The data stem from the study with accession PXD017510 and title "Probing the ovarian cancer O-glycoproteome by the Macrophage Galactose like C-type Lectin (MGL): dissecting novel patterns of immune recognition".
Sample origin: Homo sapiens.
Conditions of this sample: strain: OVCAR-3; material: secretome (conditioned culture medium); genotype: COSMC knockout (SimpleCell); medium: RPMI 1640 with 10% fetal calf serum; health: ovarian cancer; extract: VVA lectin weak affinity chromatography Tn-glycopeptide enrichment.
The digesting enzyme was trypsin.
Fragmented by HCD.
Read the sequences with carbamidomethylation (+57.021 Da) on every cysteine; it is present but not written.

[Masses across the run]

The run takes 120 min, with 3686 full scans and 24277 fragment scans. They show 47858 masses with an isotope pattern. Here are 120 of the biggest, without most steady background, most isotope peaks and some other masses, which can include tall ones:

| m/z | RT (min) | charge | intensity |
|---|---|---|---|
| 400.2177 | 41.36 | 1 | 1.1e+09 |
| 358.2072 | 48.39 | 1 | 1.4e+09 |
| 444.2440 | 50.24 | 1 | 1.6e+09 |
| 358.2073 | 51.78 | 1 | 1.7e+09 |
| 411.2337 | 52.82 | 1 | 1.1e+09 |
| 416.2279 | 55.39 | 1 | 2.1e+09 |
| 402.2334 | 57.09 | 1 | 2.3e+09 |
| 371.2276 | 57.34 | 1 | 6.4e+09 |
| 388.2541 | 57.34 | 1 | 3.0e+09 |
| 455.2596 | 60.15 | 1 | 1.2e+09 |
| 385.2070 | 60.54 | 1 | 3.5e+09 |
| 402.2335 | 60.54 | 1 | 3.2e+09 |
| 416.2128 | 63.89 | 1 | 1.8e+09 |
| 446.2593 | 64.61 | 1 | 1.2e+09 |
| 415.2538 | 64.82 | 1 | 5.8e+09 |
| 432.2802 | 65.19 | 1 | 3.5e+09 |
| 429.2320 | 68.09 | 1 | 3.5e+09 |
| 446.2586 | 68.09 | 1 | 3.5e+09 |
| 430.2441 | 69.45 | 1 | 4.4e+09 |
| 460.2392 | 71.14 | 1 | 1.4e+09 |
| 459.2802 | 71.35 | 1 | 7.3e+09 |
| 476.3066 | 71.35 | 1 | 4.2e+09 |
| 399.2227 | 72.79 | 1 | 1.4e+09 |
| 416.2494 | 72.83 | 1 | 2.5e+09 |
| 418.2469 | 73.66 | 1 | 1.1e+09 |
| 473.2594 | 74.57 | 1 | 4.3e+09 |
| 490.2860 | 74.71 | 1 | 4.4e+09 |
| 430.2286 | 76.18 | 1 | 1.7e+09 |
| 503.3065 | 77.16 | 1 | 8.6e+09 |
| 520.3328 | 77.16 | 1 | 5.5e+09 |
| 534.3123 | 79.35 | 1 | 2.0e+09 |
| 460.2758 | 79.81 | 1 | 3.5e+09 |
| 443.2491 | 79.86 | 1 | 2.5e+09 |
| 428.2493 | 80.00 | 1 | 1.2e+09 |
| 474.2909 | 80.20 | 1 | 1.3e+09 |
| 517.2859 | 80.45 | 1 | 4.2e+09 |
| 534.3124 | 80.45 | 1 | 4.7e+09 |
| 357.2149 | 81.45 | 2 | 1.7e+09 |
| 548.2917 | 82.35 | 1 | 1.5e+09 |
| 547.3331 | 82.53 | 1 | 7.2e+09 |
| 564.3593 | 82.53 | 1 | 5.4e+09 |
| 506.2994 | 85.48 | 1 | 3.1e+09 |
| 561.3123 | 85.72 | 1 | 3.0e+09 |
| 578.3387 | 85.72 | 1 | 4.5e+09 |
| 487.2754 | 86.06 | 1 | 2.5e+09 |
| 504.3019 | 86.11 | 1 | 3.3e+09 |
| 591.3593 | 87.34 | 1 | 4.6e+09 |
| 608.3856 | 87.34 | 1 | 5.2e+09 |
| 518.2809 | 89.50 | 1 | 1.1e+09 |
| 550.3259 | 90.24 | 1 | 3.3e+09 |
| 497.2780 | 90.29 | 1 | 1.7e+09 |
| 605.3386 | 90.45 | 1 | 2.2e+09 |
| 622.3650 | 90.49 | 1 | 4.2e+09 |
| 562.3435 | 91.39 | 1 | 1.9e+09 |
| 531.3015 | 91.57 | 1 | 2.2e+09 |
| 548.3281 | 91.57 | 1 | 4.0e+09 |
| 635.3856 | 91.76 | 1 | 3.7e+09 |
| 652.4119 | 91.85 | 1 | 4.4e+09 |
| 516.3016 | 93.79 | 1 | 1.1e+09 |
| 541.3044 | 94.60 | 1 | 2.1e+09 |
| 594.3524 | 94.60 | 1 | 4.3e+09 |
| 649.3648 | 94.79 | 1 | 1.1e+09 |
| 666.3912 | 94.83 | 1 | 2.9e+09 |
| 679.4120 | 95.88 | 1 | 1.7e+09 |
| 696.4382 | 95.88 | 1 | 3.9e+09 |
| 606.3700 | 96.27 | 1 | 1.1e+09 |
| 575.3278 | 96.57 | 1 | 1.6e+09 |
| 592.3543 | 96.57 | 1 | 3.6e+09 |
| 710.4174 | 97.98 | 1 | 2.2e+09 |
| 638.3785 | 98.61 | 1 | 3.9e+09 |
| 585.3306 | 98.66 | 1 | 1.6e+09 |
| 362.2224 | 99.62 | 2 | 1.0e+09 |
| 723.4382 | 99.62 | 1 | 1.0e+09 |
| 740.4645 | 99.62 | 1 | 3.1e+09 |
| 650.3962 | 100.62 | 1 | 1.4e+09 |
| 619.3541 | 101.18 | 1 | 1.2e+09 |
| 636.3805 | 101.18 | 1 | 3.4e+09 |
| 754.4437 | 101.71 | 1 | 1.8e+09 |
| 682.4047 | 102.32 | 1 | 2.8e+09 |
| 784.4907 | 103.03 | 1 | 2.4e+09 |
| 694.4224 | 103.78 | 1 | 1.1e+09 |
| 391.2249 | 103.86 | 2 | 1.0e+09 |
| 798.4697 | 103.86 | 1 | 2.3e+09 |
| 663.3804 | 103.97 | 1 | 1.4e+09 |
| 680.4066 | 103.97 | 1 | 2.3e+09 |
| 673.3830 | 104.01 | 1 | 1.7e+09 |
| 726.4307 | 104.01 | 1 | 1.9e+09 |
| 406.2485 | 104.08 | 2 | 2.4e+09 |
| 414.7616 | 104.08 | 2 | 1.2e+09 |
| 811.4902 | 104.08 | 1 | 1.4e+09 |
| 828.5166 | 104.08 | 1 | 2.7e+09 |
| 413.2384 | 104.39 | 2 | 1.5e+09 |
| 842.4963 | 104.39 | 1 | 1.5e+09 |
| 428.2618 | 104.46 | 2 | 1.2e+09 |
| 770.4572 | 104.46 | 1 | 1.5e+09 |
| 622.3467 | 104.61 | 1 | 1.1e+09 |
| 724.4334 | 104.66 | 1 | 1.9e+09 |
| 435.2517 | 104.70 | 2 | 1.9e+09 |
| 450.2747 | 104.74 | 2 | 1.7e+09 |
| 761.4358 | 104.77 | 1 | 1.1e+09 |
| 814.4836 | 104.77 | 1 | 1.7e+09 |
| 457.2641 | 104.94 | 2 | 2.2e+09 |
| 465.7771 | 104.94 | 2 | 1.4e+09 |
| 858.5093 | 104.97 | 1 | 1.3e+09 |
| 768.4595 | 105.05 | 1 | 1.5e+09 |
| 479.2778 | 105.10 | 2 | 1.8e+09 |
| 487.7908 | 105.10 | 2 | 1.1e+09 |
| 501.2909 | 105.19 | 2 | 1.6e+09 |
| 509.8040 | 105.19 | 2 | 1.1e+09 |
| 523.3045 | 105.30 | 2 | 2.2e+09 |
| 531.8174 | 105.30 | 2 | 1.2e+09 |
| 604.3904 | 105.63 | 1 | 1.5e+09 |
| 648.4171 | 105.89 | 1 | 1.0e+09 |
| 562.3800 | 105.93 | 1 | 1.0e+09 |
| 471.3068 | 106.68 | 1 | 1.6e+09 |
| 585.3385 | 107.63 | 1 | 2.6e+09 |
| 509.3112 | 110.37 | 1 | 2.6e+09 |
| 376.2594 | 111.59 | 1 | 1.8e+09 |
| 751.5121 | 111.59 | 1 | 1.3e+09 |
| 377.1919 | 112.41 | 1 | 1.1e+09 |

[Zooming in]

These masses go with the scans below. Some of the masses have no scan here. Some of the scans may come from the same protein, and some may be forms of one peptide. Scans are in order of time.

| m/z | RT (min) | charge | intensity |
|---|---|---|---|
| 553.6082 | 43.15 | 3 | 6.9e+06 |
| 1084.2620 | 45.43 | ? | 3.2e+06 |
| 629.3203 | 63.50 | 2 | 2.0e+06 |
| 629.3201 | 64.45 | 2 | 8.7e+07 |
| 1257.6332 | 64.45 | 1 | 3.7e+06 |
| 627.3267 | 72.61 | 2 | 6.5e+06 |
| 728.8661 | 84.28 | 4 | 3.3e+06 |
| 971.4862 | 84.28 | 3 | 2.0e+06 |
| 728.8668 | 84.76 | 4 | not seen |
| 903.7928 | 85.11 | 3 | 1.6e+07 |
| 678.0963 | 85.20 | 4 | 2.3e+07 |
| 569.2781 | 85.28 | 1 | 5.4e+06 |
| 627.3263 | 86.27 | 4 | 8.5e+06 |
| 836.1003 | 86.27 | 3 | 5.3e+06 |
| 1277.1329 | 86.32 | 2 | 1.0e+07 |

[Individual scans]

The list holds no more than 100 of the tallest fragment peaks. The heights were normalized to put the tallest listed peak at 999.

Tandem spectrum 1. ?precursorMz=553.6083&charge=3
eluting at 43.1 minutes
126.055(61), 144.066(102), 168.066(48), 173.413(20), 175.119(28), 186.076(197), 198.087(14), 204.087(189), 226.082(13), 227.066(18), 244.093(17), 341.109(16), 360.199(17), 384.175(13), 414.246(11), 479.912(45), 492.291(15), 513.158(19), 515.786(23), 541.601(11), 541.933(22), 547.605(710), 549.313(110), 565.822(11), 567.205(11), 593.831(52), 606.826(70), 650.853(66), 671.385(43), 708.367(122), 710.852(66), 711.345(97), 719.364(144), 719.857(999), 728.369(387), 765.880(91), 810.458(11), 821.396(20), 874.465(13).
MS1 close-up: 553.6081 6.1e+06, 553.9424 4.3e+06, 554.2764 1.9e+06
Fragment assignments:
  175.119 y1
  360.199 y3
  874.465 y6
  515.786 y7²⁺
  593.831 y9²⁺
  650.853 y10²⁺
  708.367 y11²⁺
  765.880 y12²⁺
  244.093 b2
  226.082 b2-H2O
  227.066 b2-NH3
  341.109 b3-H2O
  513.158 b5-NH3
  384.175 b7-H2O²⁺
  547.605 parent-H2O³⁺
Putative IDs:
1. QDDNGVRPT[HexNAc]IGQR - 50%
2. QDDN[HexNAc]GVRPTIGQR - 25%

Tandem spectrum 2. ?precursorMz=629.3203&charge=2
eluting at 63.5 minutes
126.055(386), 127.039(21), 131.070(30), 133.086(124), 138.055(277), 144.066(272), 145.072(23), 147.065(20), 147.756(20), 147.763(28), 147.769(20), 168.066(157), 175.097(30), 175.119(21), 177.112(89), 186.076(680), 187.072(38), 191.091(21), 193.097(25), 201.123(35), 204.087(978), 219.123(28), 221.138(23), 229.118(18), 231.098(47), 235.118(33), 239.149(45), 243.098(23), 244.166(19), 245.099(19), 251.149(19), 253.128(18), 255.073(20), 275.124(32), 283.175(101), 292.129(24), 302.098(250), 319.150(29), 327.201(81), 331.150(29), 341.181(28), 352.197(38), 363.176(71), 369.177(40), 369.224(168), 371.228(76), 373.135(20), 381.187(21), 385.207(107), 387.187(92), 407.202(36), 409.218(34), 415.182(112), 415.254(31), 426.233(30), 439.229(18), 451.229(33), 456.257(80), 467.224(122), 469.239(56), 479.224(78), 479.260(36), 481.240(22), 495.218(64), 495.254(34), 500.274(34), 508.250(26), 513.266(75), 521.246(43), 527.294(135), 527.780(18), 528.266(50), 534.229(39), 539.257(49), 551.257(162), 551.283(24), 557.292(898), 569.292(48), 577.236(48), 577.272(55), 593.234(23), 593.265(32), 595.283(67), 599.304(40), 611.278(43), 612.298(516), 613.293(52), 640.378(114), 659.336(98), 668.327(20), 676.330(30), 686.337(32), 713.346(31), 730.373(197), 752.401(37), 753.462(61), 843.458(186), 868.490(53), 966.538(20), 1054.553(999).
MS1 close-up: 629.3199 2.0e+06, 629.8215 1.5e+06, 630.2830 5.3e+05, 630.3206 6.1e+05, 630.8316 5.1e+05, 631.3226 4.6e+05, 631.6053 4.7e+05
Fragment assignments:
  175.119 y1
  369.224 y3
  456.257 y4
  527.294 y5
  640.378 y6
  753.462 y7
  868.490 y8
  187.072 b2
  302.098 b3
  415.182 b4
  528.266 b5
  599.304 b6
  686.337 b7
  352.197 y3-NH3
  439.229 y4-NH3
  426.233 y8-NH3²⁺
  668.327 b7-H2O
  387.187 a4
  500.274 a5
  138.055 HexNAc fragment
  144.066 HexNAc fragment
  168.066 HexNAc-2H2O
  186.076 HexNAc-H2O
  204.087 HexNAc
  527.780 Y0²⁺
  1054.553 Y0
  201.123 int. DI-CO
  229.118 int. DI
Putative IDs:
1. ADDILAS[Glycan:O-HexNAc1]PPR - 90%

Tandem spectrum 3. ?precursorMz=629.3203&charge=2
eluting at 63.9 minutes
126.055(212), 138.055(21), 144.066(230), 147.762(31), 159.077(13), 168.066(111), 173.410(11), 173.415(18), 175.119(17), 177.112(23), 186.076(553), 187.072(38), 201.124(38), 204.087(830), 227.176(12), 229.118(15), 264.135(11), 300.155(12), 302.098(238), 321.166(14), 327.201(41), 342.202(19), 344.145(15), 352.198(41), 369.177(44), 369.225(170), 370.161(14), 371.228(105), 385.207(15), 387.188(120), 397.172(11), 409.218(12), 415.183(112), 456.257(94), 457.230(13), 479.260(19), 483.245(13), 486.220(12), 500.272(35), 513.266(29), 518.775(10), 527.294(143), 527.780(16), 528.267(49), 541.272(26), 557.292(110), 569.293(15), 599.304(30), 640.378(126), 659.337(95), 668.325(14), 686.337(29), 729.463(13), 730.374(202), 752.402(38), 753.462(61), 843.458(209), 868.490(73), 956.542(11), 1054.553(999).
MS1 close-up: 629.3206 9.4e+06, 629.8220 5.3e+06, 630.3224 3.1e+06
Fragment assignments:
  175.119 y1
  369.225 y3
  659.337 y4
  730.374 y5
  843.458 y6
  956.542 y7
  187.072 b2
  302.098 b3
  415.183 b4
  528.267 b5
  599.304 b6
  352.198 y3-NH3
  527.780 y8-NH3²⁺
  397.172 b4-H2O
  159.077 a2
  387.188 a4
  500.272 a5
  342.202 int. DIL
  344.145 int. DDI
  457.230 int. DDIL
Putative IDs:
1. ADDILAS[HexNAc]PPR - 90%

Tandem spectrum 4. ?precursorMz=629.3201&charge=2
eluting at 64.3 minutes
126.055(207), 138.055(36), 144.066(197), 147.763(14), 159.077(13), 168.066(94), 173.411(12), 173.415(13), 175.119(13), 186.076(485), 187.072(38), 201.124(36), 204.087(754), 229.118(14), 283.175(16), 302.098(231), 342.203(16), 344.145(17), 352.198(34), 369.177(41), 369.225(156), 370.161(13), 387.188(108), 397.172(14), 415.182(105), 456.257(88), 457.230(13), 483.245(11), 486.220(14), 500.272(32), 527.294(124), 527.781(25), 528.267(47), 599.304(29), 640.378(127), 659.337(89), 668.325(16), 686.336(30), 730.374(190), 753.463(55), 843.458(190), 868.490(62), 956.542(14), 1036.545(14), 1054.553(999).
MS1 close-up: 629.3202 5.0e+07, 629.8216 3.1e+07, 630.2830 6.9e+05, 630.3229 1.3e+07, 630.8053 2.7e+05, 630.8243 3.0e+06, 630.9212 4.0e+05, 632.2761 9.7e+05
Same precursor as scan 3 and at about the same time. Recurring here: that scan's b5, b6, y1, y3, y4, y5, y6 and y7.
Fragment assignments:
  175.119 y1
  369.225 y3
  659.337 y4
  730.374 y5
  843.458 y6
  956.542 y7
  187.072 b2
  302.098 b3
  415.182 b4
  528.267 b5
  599.304 b6
  352.198 y3-NH3
  397.172 b4-H2O
  159.077 a2
  387.188 a4
  500.272 a5
  201.124 int. DI-CO
  229.118 int. DI
  342.203 int. DIL
  344.145 int. DDI
  457.230 int. DDIL
Putative IDs:
1. ADDILAS[HexNAc]PPR - 90%

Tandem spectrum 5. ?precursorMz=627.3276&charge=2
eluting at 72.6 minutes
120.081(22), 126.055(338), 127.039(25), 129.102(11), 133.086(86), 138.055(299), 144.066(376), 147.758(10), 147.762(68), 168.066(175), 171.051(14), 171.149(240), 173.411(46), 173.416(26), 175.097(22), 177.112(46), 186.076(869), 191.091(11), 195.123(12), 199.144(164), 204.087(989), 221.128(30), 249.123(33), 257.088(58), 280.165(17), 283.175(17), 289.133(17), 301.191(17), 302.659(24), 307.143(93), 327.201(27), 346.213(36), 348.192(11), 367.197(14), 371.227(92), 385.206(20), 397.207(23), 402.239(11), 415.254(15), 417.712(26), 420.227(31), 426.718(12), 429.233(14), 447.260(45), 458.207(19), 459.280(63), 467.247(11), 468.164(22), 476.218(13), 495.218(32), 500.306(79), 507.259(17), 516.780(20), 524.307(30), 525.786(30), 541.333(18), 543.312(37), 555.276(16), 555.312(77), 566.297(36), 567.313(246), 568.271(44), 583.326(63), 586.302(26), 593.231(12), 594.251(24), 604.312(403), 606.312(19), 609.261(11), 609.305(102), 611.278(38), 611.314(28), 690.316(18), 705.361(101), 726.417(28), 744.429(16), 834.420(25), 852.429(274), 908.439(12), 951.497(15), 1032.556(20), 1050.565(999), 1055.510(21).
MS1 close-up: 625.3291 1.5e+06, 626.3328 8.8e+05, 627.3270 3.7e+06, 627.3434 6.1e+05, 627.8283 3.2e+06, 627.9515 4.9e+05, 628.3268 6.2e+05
Fragment assignments:
  307.143 y2
  420.227 y3
  507.259 y4
  604.312 y5
  302.659 y5²⁺
  705.361 y6
  852.429 y7
  426.718 y7²⁺
  951.497 y8
  199.144 b2
  346.213 b3
  447.260 b4
  744.429 b7
  129.102 y1-H2O
  289.133 y2-H2O
  586.302 y5-H2O
  834.420 y7-H2O
  417.712 y7-H2O²⁺
  467.247 y8-H2O²⁺
  726.417 b7-H2O
  171.149 a2
  138.055 HexNAc fragment
  144.066 HexNAc fragment
  168.066 HexNAc-2H2O
  186.076 HexNAc-H2O
  204.087 HexNAc
  525.786 Y0²⁺
  1050.565 Y0
  221.128 int. FT-CO
  249.123 int. FT
  348.192 int. VFT
  458.207 int. PSIC
  120.081 imm F
Putative IDs:
1. VVFTPSICK plus O-linked sugar of composition HexNAc1 (+203.079 Da), site not determined - 90%

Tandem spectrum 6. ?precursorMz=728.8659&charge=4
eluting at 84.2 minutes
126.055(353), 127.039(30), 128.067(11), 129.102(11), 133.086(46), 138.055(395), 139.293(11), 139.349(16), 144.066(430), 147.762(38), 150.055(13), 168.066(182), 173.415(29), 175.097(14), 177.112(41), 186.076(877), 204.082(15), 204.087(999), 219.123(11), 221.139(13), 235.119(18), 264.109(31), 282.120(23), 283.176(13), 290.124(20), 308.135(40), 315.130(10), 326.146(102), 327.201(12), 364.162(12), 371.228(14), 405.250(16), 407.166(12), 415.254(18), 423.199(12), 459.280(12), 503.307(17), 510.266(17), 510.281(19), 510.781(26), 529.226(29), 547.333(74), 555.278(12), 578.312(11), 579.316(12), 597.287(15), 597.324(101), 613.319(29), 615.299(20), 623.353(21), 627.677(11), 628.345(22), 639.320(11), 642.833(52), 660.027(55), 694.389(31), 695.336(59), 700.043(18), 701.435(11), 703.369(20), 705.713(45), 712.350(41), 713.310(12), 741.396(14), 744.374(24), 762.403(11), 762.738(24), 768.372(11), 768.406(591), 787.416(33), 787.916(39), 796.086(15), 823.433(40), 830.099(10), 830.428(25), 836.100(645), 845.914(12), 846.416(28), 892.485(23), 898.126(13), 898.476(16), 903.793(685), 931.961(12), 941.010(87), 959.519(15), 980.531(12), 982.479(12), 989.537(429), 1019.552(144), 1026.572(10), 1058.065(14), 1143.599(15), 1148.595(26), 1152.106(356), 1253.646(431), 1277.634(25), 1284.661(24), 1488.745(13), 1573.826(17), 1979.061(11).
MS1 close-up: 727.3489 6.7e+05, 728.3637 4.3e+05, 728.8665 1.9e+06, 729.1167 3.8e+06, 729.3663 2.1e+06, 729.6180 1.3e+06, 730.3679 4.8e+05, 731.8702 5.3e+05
Fragment assignments:
  510.266 y4
  623.353 y5
  694.389 y6
  823.433 y7
  1019.552 y9
  510.281 y9²⁺
  1148.595 y10
  1277.634 y11
  639.320 y11²⁺
  703.369 y12²⁺
  1573.826 y14
  787.416 y14²⁺
  892.485 y16²⁺
  941.010 y17²⁺
  627.677 y17³⁺
  989.537 y18²⁺
  660.027 y18³⁺
  1058.065 y19²⁺
  705.713 y19³⁺
  326.146 b3
  423.199 b4
  898.476 b9
  1026.572 b10
  578.312 b11²⁺
  1284.661 b12
  642.833 b12²⁺
  980.531 y18-H2O²⁺
  308.135 b3-H2O
  138.055 HexNAc fragment
  144.066 HexNAc fragment
  168.066 HexNAc-2H2O
  186.076 HexNAc-H2O
  204.087 HexNAc
  768.406 Y0³⁺
  836.100 Y1³⁺
  1152.106 Y0²⁺
  1253.646 Y1²⁺
  235.119 int. HP
  405.250 int. PPPL
  555.278 int. PAKEE
  787.916 y14²⁺ iso1
Putative IDs:
1. STHPPPLPAKEEPVEALTFSR, carrying O-linked sugar of composition HexNAc3 (+609.238 Da) at an undetermined site - 90%

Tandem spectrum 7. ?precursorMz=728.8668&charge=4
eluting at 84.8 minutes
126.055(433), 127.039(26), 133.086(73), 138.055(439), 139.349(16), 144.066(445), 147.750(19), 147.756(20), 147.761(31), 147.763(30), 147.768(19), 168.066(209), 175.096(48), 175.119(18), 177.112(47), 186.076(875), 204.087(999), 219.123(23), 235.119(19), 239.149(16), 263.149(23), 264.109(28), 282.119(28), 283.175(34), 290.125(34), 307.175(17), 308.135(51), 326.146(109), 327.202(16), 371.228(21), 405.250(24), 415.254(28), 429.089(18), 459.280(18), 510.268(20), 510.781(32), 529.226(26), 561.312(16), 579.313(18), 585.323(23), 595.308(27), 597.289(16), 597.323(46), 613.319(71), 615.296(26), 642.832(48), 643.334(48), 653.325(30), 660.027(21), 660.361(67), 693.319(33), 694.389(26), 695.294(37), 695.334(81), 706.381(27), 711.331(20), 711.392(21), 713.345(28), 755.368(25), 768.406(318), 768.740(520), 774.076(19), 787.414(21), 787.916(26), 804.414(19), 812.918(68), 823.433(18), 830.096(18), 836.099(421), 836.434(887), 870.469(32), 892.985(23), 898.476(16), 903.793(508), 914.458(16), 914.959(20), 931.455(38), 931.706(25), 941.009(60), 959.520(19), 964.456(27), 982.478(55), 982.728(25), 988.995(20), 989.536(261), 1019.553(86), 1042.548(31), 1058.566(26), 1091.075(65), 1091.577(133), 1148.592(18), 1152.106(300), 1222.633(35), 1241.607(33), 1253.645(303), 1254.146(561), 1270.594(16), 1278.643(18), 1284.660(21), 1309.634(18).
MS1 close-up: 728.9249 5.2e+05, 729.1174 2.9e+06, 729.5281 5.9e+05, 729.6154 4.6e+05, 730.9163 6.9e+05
Fragment assignments:
  175.119 y1
  510.268 y4
  694.389 y6
  823.433 y7
  1019.553 y9
  1148.592 y10
  787.414 y14²⁺
  941.009 y17²⁺
  989.536 y18²⁺
  660.027 y18³⁺
  326.146 b3
  898.476 b9
  1284.660 b12
  642.832 b12²⁺
  308.135 b3-H2O
  138.055 HexNAc fragment
  144.066 HexNAc fragment
  168.066 HexNAc-2H2O
  186.076 HexNAc-H2O
  204.087 HexNAc
  768.406 Y0³⁺
  836.099 Y1³⁺
  1152.106 Y0²⁺
  1253.645 Y1²⁺
  235.119 int. HP
  405.250 int. PPPL
  643.334 b12²⁺ iso1
  768.740 Y0³⁺ iso1
  787.916 y14²⁺ iso1
  836.434 Y1³⁺ iso1
  1254.146 Y1²⁺ iso1
Putative IDs:
1. STHPPPLPAKEEPVEALTFSR, carrying O-linked sugar of composition HexNAc3 (+609.238 Da) at an undetermined site - 90%

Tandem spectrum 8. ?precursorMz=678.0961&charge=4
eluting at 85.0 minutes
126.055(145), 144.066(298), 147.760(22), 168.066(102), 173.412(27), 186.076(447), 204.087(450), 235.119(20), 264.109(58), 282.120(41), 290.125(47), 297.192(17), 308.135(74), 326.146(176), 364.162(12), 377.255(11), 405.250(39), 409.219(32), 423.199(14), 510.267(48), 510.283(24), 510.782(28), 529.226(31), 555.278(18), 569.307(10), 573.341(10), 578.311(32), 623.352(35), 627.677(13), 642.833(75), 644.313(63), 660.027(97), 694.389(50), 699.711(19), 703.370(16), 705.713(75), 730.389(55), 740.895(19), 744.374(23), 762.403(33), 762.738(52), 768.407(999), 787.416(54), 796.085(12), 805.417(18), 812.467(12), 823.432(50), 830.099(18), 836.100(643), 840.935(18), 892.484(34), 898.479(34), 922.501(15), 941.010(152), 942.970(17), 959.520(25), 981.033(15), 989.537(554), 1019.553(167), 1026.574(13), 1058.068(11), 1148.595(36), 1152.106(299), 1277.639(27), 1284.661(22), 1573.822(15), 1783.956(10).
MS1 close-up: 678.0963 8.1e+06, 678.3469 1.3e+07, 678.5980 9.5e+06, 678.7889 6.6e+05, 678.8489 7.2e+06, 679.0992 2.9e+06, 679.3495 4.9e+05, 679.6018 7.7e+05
Fragment assignments:
  409.219 y3
  510.267 y4
  623.352 y5
  694.389 y6
  823.432 y7
  922.501 y8
  1019.553 y9
  510.283 y9²⁺
  1148.595 y10
  1277.639 y11
  703.370 y12²⁺
  1573.822 y14
  787.416 y14²⁺
  1783.956 y16
  892.484 y16²⁺
  941.010 y17²⁺
  627.677 y17³⁺
  989.537 y18²⁺
  660.027 y18³⁺
  1058.068 y19²⁺
  705.713 y19³⁺
  805.417 y7-H2O
  297.192 int. PAK
  405.250 int. PPPL
  555.278 int. PAKEE
  573.341 int. PPPLPA
  510.782 y9²⁺ iso1
Putative IDs:
1. S[HexNAc]T[HexNAc]HPPPLPAKEEPVEALTFSR - 90%

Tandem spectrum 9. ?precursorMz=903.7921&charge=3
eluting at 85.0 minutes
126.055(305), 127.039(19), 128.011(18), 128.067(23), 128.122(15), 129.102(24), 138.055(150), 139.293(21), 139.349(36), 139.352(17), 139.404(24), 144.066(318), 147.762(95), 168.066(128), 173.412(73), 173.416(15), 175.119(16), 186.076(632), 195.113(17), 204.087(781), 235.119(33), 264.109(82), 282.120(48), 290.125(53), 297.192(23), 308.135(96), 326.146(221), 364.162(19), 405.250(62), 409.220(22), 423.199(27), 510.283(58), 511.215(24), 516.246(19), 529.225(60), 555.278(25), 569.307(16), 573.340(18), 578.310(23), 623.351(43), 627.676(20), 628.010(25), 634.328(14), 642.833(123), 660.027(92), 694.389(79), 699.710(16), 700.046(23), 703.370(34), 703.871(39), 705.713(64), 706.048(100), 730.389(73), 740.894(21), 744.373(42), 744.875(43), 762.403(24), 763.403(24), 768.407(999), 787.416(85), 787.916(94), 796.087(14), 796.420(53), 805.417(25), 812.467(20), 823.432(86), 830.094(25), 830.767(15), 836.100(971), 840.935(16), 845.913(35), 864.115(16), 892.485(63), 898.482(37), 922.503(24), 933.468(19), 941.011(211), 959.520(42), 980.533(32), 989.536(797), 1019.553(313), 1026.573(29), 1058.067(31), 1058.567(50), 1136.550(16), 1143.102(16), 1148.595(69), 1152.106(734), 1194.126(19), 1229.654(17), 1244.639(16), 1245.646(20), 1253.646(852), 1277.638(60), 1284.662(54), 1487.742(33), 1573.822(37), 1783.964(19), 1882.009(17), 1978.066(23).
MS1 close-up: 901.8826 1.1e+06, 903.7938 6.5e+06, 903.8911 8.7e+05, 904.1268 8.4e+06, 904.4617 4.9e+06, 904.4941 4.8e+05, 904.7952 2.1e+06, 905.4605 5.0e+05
Same neutral mass as scan 8, in a different charge state and at about the same time. The peaks in common include that scan's y14²⁺, y16, y16²⁺, y17²⁺, y18²⁺, y18³⁺, y19²⁺ and y19³⁺.
Fragment assignments:
  175.119 y1
  409.220 y3
  623.351 y5
  694.389 y6
  823.432 y7
  922.503 y8
  1019.553 y9
  510.283 y9²⁺
  1148.595 y10
  1277.638 y11
  703.370 y12²⁺
  1573.822 y14
  787.416 y14²⁺
  1783.964 y16
  892.485 y16²⁺
  941.011 y17²⁺
  1978.066 y18
  989.536 y18²⁺
  660.027 y18³⁺
  1058.067 y19²⁺
  705.713 y19³⁺
  1136.550 b7
  845.913 b12²⁺
  805.417 y7-H2O
  980.533 y18-H2O²⁺
  297.192 int. PAK
  405.250 int. PPPL
  555.278 int. PAKEE
  573.340 int. PPPLPA
  703.871 y12²⁺ iso1
  706.048 y19³⁺ iso1
  787.916 y14²⁺ iso1
  1058.567 y19²⁺ iso1
Putative IDs:
1. S[HexNAc]T[HexNAc]HPPPLPAKEEPVEALTFSR - 85%

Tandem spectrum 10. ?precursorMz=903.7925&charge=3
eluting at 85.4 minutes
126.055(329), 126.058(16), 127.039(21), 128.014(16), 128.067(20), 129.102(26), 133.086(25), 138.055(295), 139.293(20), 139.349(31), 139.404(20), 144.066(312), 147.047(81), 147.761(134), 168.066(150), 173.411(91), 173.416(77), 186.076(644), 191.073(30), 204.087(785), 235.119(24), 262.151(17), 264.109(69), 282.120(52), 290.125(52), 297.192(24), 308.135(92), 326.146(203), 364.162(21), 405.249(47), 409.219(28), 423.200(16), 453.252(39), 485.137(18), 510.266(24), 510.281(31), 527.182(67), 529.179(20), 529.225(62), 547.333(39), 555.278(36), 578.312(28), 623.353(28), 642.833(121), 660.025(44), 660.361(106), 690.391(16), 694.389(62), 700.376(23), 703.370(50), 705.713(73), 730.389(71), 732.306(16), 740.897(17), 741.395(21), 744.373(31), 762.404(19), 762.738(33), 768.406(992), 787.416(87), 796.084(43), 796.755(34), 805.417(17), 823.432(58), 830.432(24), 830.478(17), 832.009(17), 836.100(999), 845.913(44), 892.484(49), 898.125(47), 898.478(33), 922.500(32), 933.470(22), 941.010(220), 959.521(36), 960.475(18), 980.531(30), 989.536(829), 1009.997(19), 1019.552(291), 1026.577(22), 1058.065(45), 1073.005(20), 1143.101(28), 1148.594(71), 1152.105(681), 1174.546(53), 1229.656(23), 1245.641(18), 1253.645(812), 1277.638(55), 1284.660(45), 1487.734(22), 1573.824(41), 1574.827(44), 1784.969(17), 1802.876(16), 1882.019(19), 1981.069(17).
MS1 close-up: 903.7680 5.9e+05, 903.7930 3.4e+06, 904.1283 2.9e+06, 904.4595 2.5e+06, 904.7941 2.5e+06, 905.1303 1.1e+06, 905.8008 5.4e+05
Same neutral mass as scan 8, at another charge and at about the same time. The peaks in common include that scan's y14, y14²⁺, y16²⁺, y17²⁺, y18²⁺, y18³⁺, y19²⁺ and y19³⁺.
Fragment assignments:
  262.151 y2
  409.219 y3
  510.266 y4
  623.353 y5
  694.389 y6
  823.432 y7
  922.500 y8
  1019.552 y9
  510.281 y9²⁺
  1148.594 y10
  1277.638 y11
  703.370 y12²⁺
  1573.824 y14
  787.416 y14²⁺
  892.484 y16²⁺
  941.010 y17²⁺
  989.536 y18²⁺
  660.025 y18³⁺
  1058.065 y19²⁺
  705.713 y19³⁺
  732.306 b3
  845.913 b12²⁺
  805.417 y7-H2O
  980.531 y18-H2O²⁺
  898.125 parent-NH3³⁺
  297.192 int. PAK
  405.249 int. PPPL
  555.278 int. PAKEE
  1574.827 y14 iso1
Putative IDs:
1. S[HexNAc]T[HexNAc]HPPPLPAKEEPVEALTFSR - 90%

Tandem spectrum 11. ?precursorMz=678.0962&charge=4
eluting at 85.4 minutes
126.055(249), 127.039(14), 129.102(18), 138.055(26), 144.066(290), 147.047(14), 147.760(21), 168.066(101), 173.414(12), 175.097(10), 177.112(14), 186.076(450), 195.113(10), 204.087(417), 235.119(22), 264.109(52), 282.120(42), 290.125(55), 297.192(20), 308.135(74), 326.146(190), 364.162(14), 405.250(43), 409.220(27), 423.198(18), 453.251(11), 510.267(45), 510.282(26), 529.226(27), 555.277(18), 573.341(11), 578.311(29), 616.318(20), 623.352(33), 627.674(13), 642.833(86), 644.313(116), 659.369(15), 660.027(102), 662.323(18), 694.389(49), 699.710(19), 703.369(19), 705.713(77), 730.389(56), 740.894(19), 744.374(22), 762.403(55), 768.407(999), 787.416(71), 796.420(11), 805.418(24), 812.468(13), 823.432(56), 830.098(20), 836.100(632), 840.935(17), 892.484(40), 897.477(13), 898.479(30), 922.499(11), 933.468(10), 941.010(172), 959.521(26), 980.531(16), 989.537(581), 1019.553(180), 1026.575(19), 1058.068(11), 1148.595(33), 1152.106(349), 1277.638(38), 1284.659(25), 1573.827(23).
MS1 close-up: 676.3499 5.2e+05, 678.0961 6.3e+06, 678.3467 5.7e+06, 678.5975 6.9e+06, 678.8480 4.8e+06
Same neutral mass as scan 10, at another charge and at about the same time. The peaks in common include that scan's y14, y14²⁺, y16²⁺, y17²⁺, y18²⁺, y18³⁺, y19²⁺ and y19³⁺.
Fragment assignments:
  409.220 y3
  510.267 y4
  623.352 y5
  694.389 y6
  823.432 y7
  922.499 y8
  1019.553 y9
  510.282 y9²⁺
  1148.595 y10
  1277.638 y11
  703.369 y12²⁺
  1573.827 y14
  787.416 y14²⁺
  892.484 y16²⁺
  941.010 y17²⁺
  627.674 y17³⁺
  989.537 y18²⁺
  660.027 y18³⁺
  1058.068 y19²⁺
  705.713 y19³⁺
  805.418 y7-H2O
  980.531 y18-H2O²⁺
  297.192 int. PAK
  405.250 int. PPPL
  555.277 int. PAKEE
  573.341 int. PPPLPA
Putative IDs:
1. S[HexNAc]T[HexNAc]HPPPLPAKEEPVEALTFSR - 90%

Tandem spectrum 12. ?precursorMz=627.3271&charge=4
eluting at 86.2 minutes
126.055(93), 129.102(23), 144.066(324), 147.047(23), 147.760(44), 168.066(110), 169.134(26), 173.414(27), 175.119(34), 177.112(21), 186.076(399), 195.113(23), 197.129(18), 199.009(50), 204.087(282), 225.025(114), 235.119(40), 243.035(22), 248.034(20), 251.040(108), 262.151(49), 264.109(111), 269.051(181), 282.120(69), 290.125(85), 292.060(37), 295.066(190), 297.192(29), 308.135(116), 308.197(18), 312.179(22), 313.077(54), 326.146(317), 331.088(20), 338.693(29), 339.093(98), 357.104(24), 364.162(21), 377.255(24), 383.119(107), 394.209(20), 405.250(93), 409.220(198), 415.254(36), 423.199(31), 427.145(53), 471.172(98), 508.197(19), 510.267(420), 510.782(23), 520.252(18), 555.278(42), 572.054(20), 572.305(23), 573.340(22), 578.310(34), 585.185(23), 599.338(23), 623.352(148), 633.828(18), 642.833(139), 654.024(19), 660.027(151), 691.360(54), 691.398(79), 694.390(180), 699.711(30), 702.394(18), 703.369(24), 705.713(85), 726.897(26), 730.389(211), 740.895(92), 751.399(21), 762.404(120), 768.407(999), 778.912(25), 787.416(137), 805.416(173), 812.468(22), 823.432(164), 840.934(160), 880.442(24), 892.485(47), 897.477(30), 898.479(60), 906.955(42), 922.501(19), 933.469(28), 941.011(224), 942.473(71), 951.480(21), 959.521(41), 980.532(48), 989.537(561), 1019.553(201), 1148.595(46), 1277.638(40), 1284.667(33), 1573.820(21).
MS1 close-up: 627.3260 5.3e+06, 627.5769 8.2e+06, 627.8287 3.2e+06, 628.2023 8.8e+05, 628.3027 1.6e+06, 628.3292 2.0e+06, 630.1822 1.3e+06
Fragment assignments:
  175.119 y1
  262.151 y2
  409.220 y3
  510.267 y4
  623.352 y5
  312.179 y5²⁺
  694.390 y6
  823.432 y7
  922.501 y8
  1019.553 y9
  1148.595 y10
  1277.638 y11
  703.369 y12²⁺
  1573.820 y14
  787.416 y14²⁺
  892.485 y16²⁺
  941.011 y17²⁺
  989.537 y18²⁺
  660.027 y18³⁺
  705.713 y19³⁺
  933.469 b7
  906.955 b15²⁺
  942.473 b16²⁺
  338.693 y6-H2O²⁺
  805.416 y7-H2O
  980.532 y18-H2O²⁺
  297.192 int. PAK
  308.197 int. PPL
  405.250 int. PPPL
  555.278 int. PAKEE
  573.340 int. PPPLPA
Putative IDs:
1. ST[HexNAc]HPPPLPAKEEPVEALTFSR - 20%
2. S[HexNAc]THPPPLPAKEEPVEALTFSR - 10%

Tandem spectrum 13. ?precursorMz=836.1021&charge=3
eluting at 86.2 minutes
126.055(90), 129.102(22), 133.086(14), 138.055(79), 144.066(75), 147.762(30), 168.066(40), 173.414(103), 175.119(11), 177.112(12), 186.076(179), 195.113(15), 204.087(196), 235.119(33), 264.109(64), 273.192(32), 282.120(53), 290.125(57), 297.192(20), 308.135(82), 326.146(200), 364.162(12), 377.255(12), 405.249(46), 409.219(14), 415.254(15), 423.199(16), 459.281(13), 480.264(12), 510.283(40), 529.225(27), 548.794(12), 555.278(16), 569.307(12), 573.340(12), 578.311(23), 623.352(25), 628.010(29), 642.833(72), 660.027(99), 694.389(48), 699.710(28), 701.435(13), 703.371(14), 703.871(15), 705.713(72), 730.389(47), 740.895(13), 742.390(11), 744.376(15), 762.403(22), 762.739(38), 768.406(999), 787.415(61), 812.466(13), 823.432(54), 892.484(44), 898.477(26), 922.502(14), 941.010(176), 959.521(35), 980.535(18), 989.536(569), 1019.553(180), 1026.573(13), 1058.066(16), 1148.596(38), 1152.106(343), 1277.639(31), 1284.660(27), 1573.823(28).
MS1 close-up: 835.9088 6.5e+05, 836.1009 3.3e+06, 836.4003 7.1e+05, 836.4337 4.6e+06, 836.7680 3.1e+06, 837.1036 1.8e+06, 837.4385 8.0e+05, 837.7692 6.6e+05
Fragment assignments:
  175.119 y1
  409.219 y3
  623.352 y5
  694.389 y6
  823.432 y7
  922.502 y8
  1019.553 y9
  510.283 y9²⁺
  1148.596 y10
  1277.639 y11
  703.371 y12²⁺
  1573.823 y14
  787.415 y14²⁺
  892.484 y16²⁺
  941.010 y17²⁺
  989.536 y18²⁺
  660.027 y18³⁺
  1058.066 y19²⁺
  705.713 y19³⁺
  326.146 b3
  423.199 b4
  730.389 b7
  898.477 b9
  1026.573 b10
  578.311 b11²⁺
  1284.660 b12
  642.833 b12²⁺
  740.895 b14²⁺
  980.535 y18-H2O²⁺
  308.135 b3-H2O
  569.307 b11-H2O²⁺
  138.055 HexNAc fragment
  144.066 HexNAc fragment
  168.066 HexNAc-2H2O
  186.076 HexNAc-H2O
  204.087 HexNAc
  768.406 Y0³⁺
  1152.106 Y0²⁺
  195.113 int. PP
  235.119 int. HP
  297.192 int. PAK
  405.249 int. PPPL
  555.278 int. PAKEE
  573.340 int. PPPLPA
  703.871 y12²⁺ iso1
Putative IDs:
1. STHPPPLPAKEEPVEALTFSR with O-linked sugar of composition HexNAc1 (+203.079 Da); the site is not settled - 90%

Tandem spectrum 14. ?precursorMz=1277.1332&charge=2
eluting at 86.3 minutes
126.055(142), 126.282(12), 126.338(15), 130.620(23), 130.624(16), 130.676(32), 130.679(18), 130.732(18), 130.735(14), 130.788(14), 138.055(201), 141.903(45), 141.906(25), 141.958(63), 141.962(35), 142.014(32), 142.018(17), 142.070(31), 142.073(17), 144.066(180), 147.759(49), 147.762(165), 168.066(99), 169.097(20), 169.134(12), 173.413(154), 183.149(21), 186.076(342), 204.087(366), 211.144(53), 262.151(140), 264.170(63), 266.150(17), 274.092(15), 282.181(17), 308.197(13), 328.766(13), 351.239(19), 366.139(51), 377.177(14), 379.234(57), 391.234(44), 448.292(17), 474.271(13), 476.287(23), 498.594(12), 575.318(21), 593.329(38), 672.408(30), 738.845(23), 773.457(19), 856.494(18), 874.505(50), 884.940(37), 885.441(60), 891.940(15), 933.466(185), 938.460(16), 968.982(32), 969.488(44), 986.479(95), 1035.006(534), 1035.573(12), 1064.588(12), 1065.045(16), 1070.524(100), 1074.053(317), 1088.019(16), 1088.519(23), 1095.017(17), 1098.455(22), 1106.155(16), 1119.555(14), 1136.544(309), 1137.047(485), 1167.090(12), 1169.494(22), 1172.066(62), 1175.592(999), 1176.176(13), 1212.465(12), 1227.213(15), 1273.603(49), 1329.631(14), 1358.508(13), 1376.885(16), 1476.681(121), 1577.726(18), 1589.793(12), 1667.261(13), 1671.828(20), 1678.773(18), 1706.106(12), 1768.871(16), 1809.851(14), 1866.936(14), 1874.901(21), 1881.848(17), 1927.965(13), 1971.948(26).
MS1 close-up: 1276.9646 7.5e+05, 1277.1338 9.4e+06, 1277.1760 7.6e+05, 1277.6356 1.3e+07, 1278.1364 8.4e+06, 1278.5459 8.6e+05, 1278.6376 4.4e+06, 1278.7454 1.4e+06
Fragment assignments:
  262.151 y2
  377.177 y3
  1098.455 y9
  1169.494 y10
  1476.681 y13
  738.845 y13²⁺
  1577.726 y14
  1881.848 y15
  1088.019 y18²⁺
  1136.544 y19²⁺
  1172.066 y20²⁺
  211.144 b2
  282.181 b3
  379.234 b4
  476.287 b5
  672.408 b7
  264.170 b3-H2O
  183.149 a2
  351.239 a4
  448.292 a5
  1088.519 y18²⁺ iso1
  1137.047 y19²⁺ iso1
Putative IDs:
1. LPAPPPVT[HexNAc]TPPLAGGSST[HexNAc]EDSR - 10%
2. LPAPPPVTT[HexNAc]PPLAGGSST[HexNAc]EDSR - 5%
3. LPAPPPVT[HexNAc]TPPLAGGS[HexNAc]STEDSR - 5%
4. LPAPPPVT[HexNAc]TPPLAGGSS[HexNAc]TEDSR - 5%

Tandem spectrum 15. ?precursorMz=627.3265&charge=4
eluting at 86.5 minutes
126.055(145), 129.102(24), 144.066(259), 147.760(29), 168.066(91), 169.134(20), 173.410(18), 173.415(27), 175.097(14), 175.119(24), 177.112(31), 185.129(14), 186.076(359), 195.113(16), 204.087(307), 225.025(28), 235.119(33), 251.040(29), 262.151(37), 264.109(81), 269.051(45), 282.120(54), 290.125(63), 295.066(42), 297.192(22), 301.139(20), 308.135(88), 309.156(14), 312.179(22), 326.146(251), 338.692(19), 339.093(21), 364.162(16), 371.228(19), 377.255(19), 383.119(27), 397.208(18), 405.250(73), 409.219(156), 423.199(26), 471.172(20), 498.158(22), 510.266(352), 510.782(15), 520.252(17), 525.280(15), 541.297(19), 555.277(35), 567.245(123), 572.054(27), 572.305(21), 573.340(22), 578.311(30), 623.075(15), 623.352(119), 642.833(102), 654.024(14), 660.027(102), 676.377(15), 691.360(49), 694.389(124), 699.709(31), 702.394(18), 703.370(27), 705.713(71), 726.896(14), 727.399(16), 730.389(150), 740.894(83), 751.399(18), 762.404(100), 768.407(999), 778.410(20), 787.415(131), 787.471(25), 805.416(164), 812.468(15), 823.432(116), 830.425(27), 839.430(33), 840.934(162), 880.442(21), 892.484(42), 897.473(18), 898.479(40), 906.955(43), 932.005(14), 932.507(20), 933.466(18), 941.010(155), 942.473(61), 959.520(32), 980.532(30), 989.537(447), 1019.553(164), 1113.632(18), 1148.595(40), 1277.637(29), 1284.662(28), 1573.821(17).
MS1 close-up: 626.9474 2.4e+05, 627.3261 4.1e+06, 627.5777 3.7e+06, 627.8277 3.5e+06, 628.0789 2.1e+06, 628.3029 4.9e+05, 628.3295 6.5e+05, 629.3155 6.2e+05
Fragment assignments: nothing assigned
Putative IDs: unassigned

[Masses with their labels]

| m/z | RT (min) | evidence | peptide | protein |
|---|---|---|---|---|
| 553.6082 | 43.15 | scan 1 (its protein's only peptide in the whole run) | QDDNGVRPT[HexNAc]IGQR (only a guess) | TLL2, if the peptide is right (rests on one peptide) |
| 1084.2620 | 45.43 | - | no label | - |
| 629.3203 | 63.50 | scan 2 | ADDILAS[Glycan:O-HexNAc1]PPR | COL18A1 |
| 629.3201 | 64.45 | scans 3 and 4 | ADDILAS[HexNAc]PPR | COL18A1 |
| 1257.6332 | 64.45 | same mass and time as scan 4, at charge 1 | ADDILAS[HexNAc]PPR | COL18A1 |
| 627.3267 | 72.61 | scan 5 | VVFTPSICK and O-linked sugar of composition HexNAc1 (+203.079 Da), position not fixed by the fragments | LTBP1 |
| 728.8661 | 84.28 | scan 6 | STHPPPLPAKEEPVEALTFSR plus O-linked sugar of composition HexNAc3 (+609.238 Da), site not determined | LTBP1 |
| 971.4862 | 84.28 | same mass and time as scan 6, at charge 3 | STHPPPLPAKEEPVEALTFSR with O-linked sugar of composition HexNAc3 (+609.238 Da) (unlocalised) | LTBP1 |
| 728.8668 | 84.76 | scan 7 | STHPPPLPAKEEPVEALTFSR with O-linked sugar of composition HexNAc3 (+609.238 Da); the site is not settled | LTBP1 |
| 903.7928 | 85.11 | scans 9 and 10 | S[HexNAc]T[HexNAc]HPPPLPAKEEPVEALTFSR | LTBP1 |
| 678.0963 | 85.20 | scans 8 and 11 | S[HexNAc]T[HexNAc]HPPPLPAKEEPVEALTFSR | LTBP1 |
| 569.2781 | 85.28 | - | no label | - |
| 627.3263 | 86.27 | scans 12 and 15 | ST[HexNAc]HPPPLPAKEEPVEALTFSR (only a guess) | LTBP1, if the peptide is right |
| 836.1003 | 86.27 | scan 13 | STHPPPLPAKEEPVEALTFSR plus O-linked sugar of composition HexNAc1 (+203.079 Da), site not determined | LTBP1 |
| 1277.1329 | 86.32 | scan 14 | LPAPPPVT[HexNAc]TPPLAGGSST[HexNAc]EDSR (only a guess) | COL18A1, if the peptide is right |

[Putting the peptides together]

- Scans 5, 6, 7, 8, 9, 10, 11 and 13: 2 peptides of Latent-transforming growth factor beta-binding protein 1 (LTBP1, Q14766). These scans cover residues 354-362 and 768-788 of its 1721 residues. Scan 12 may belong here too.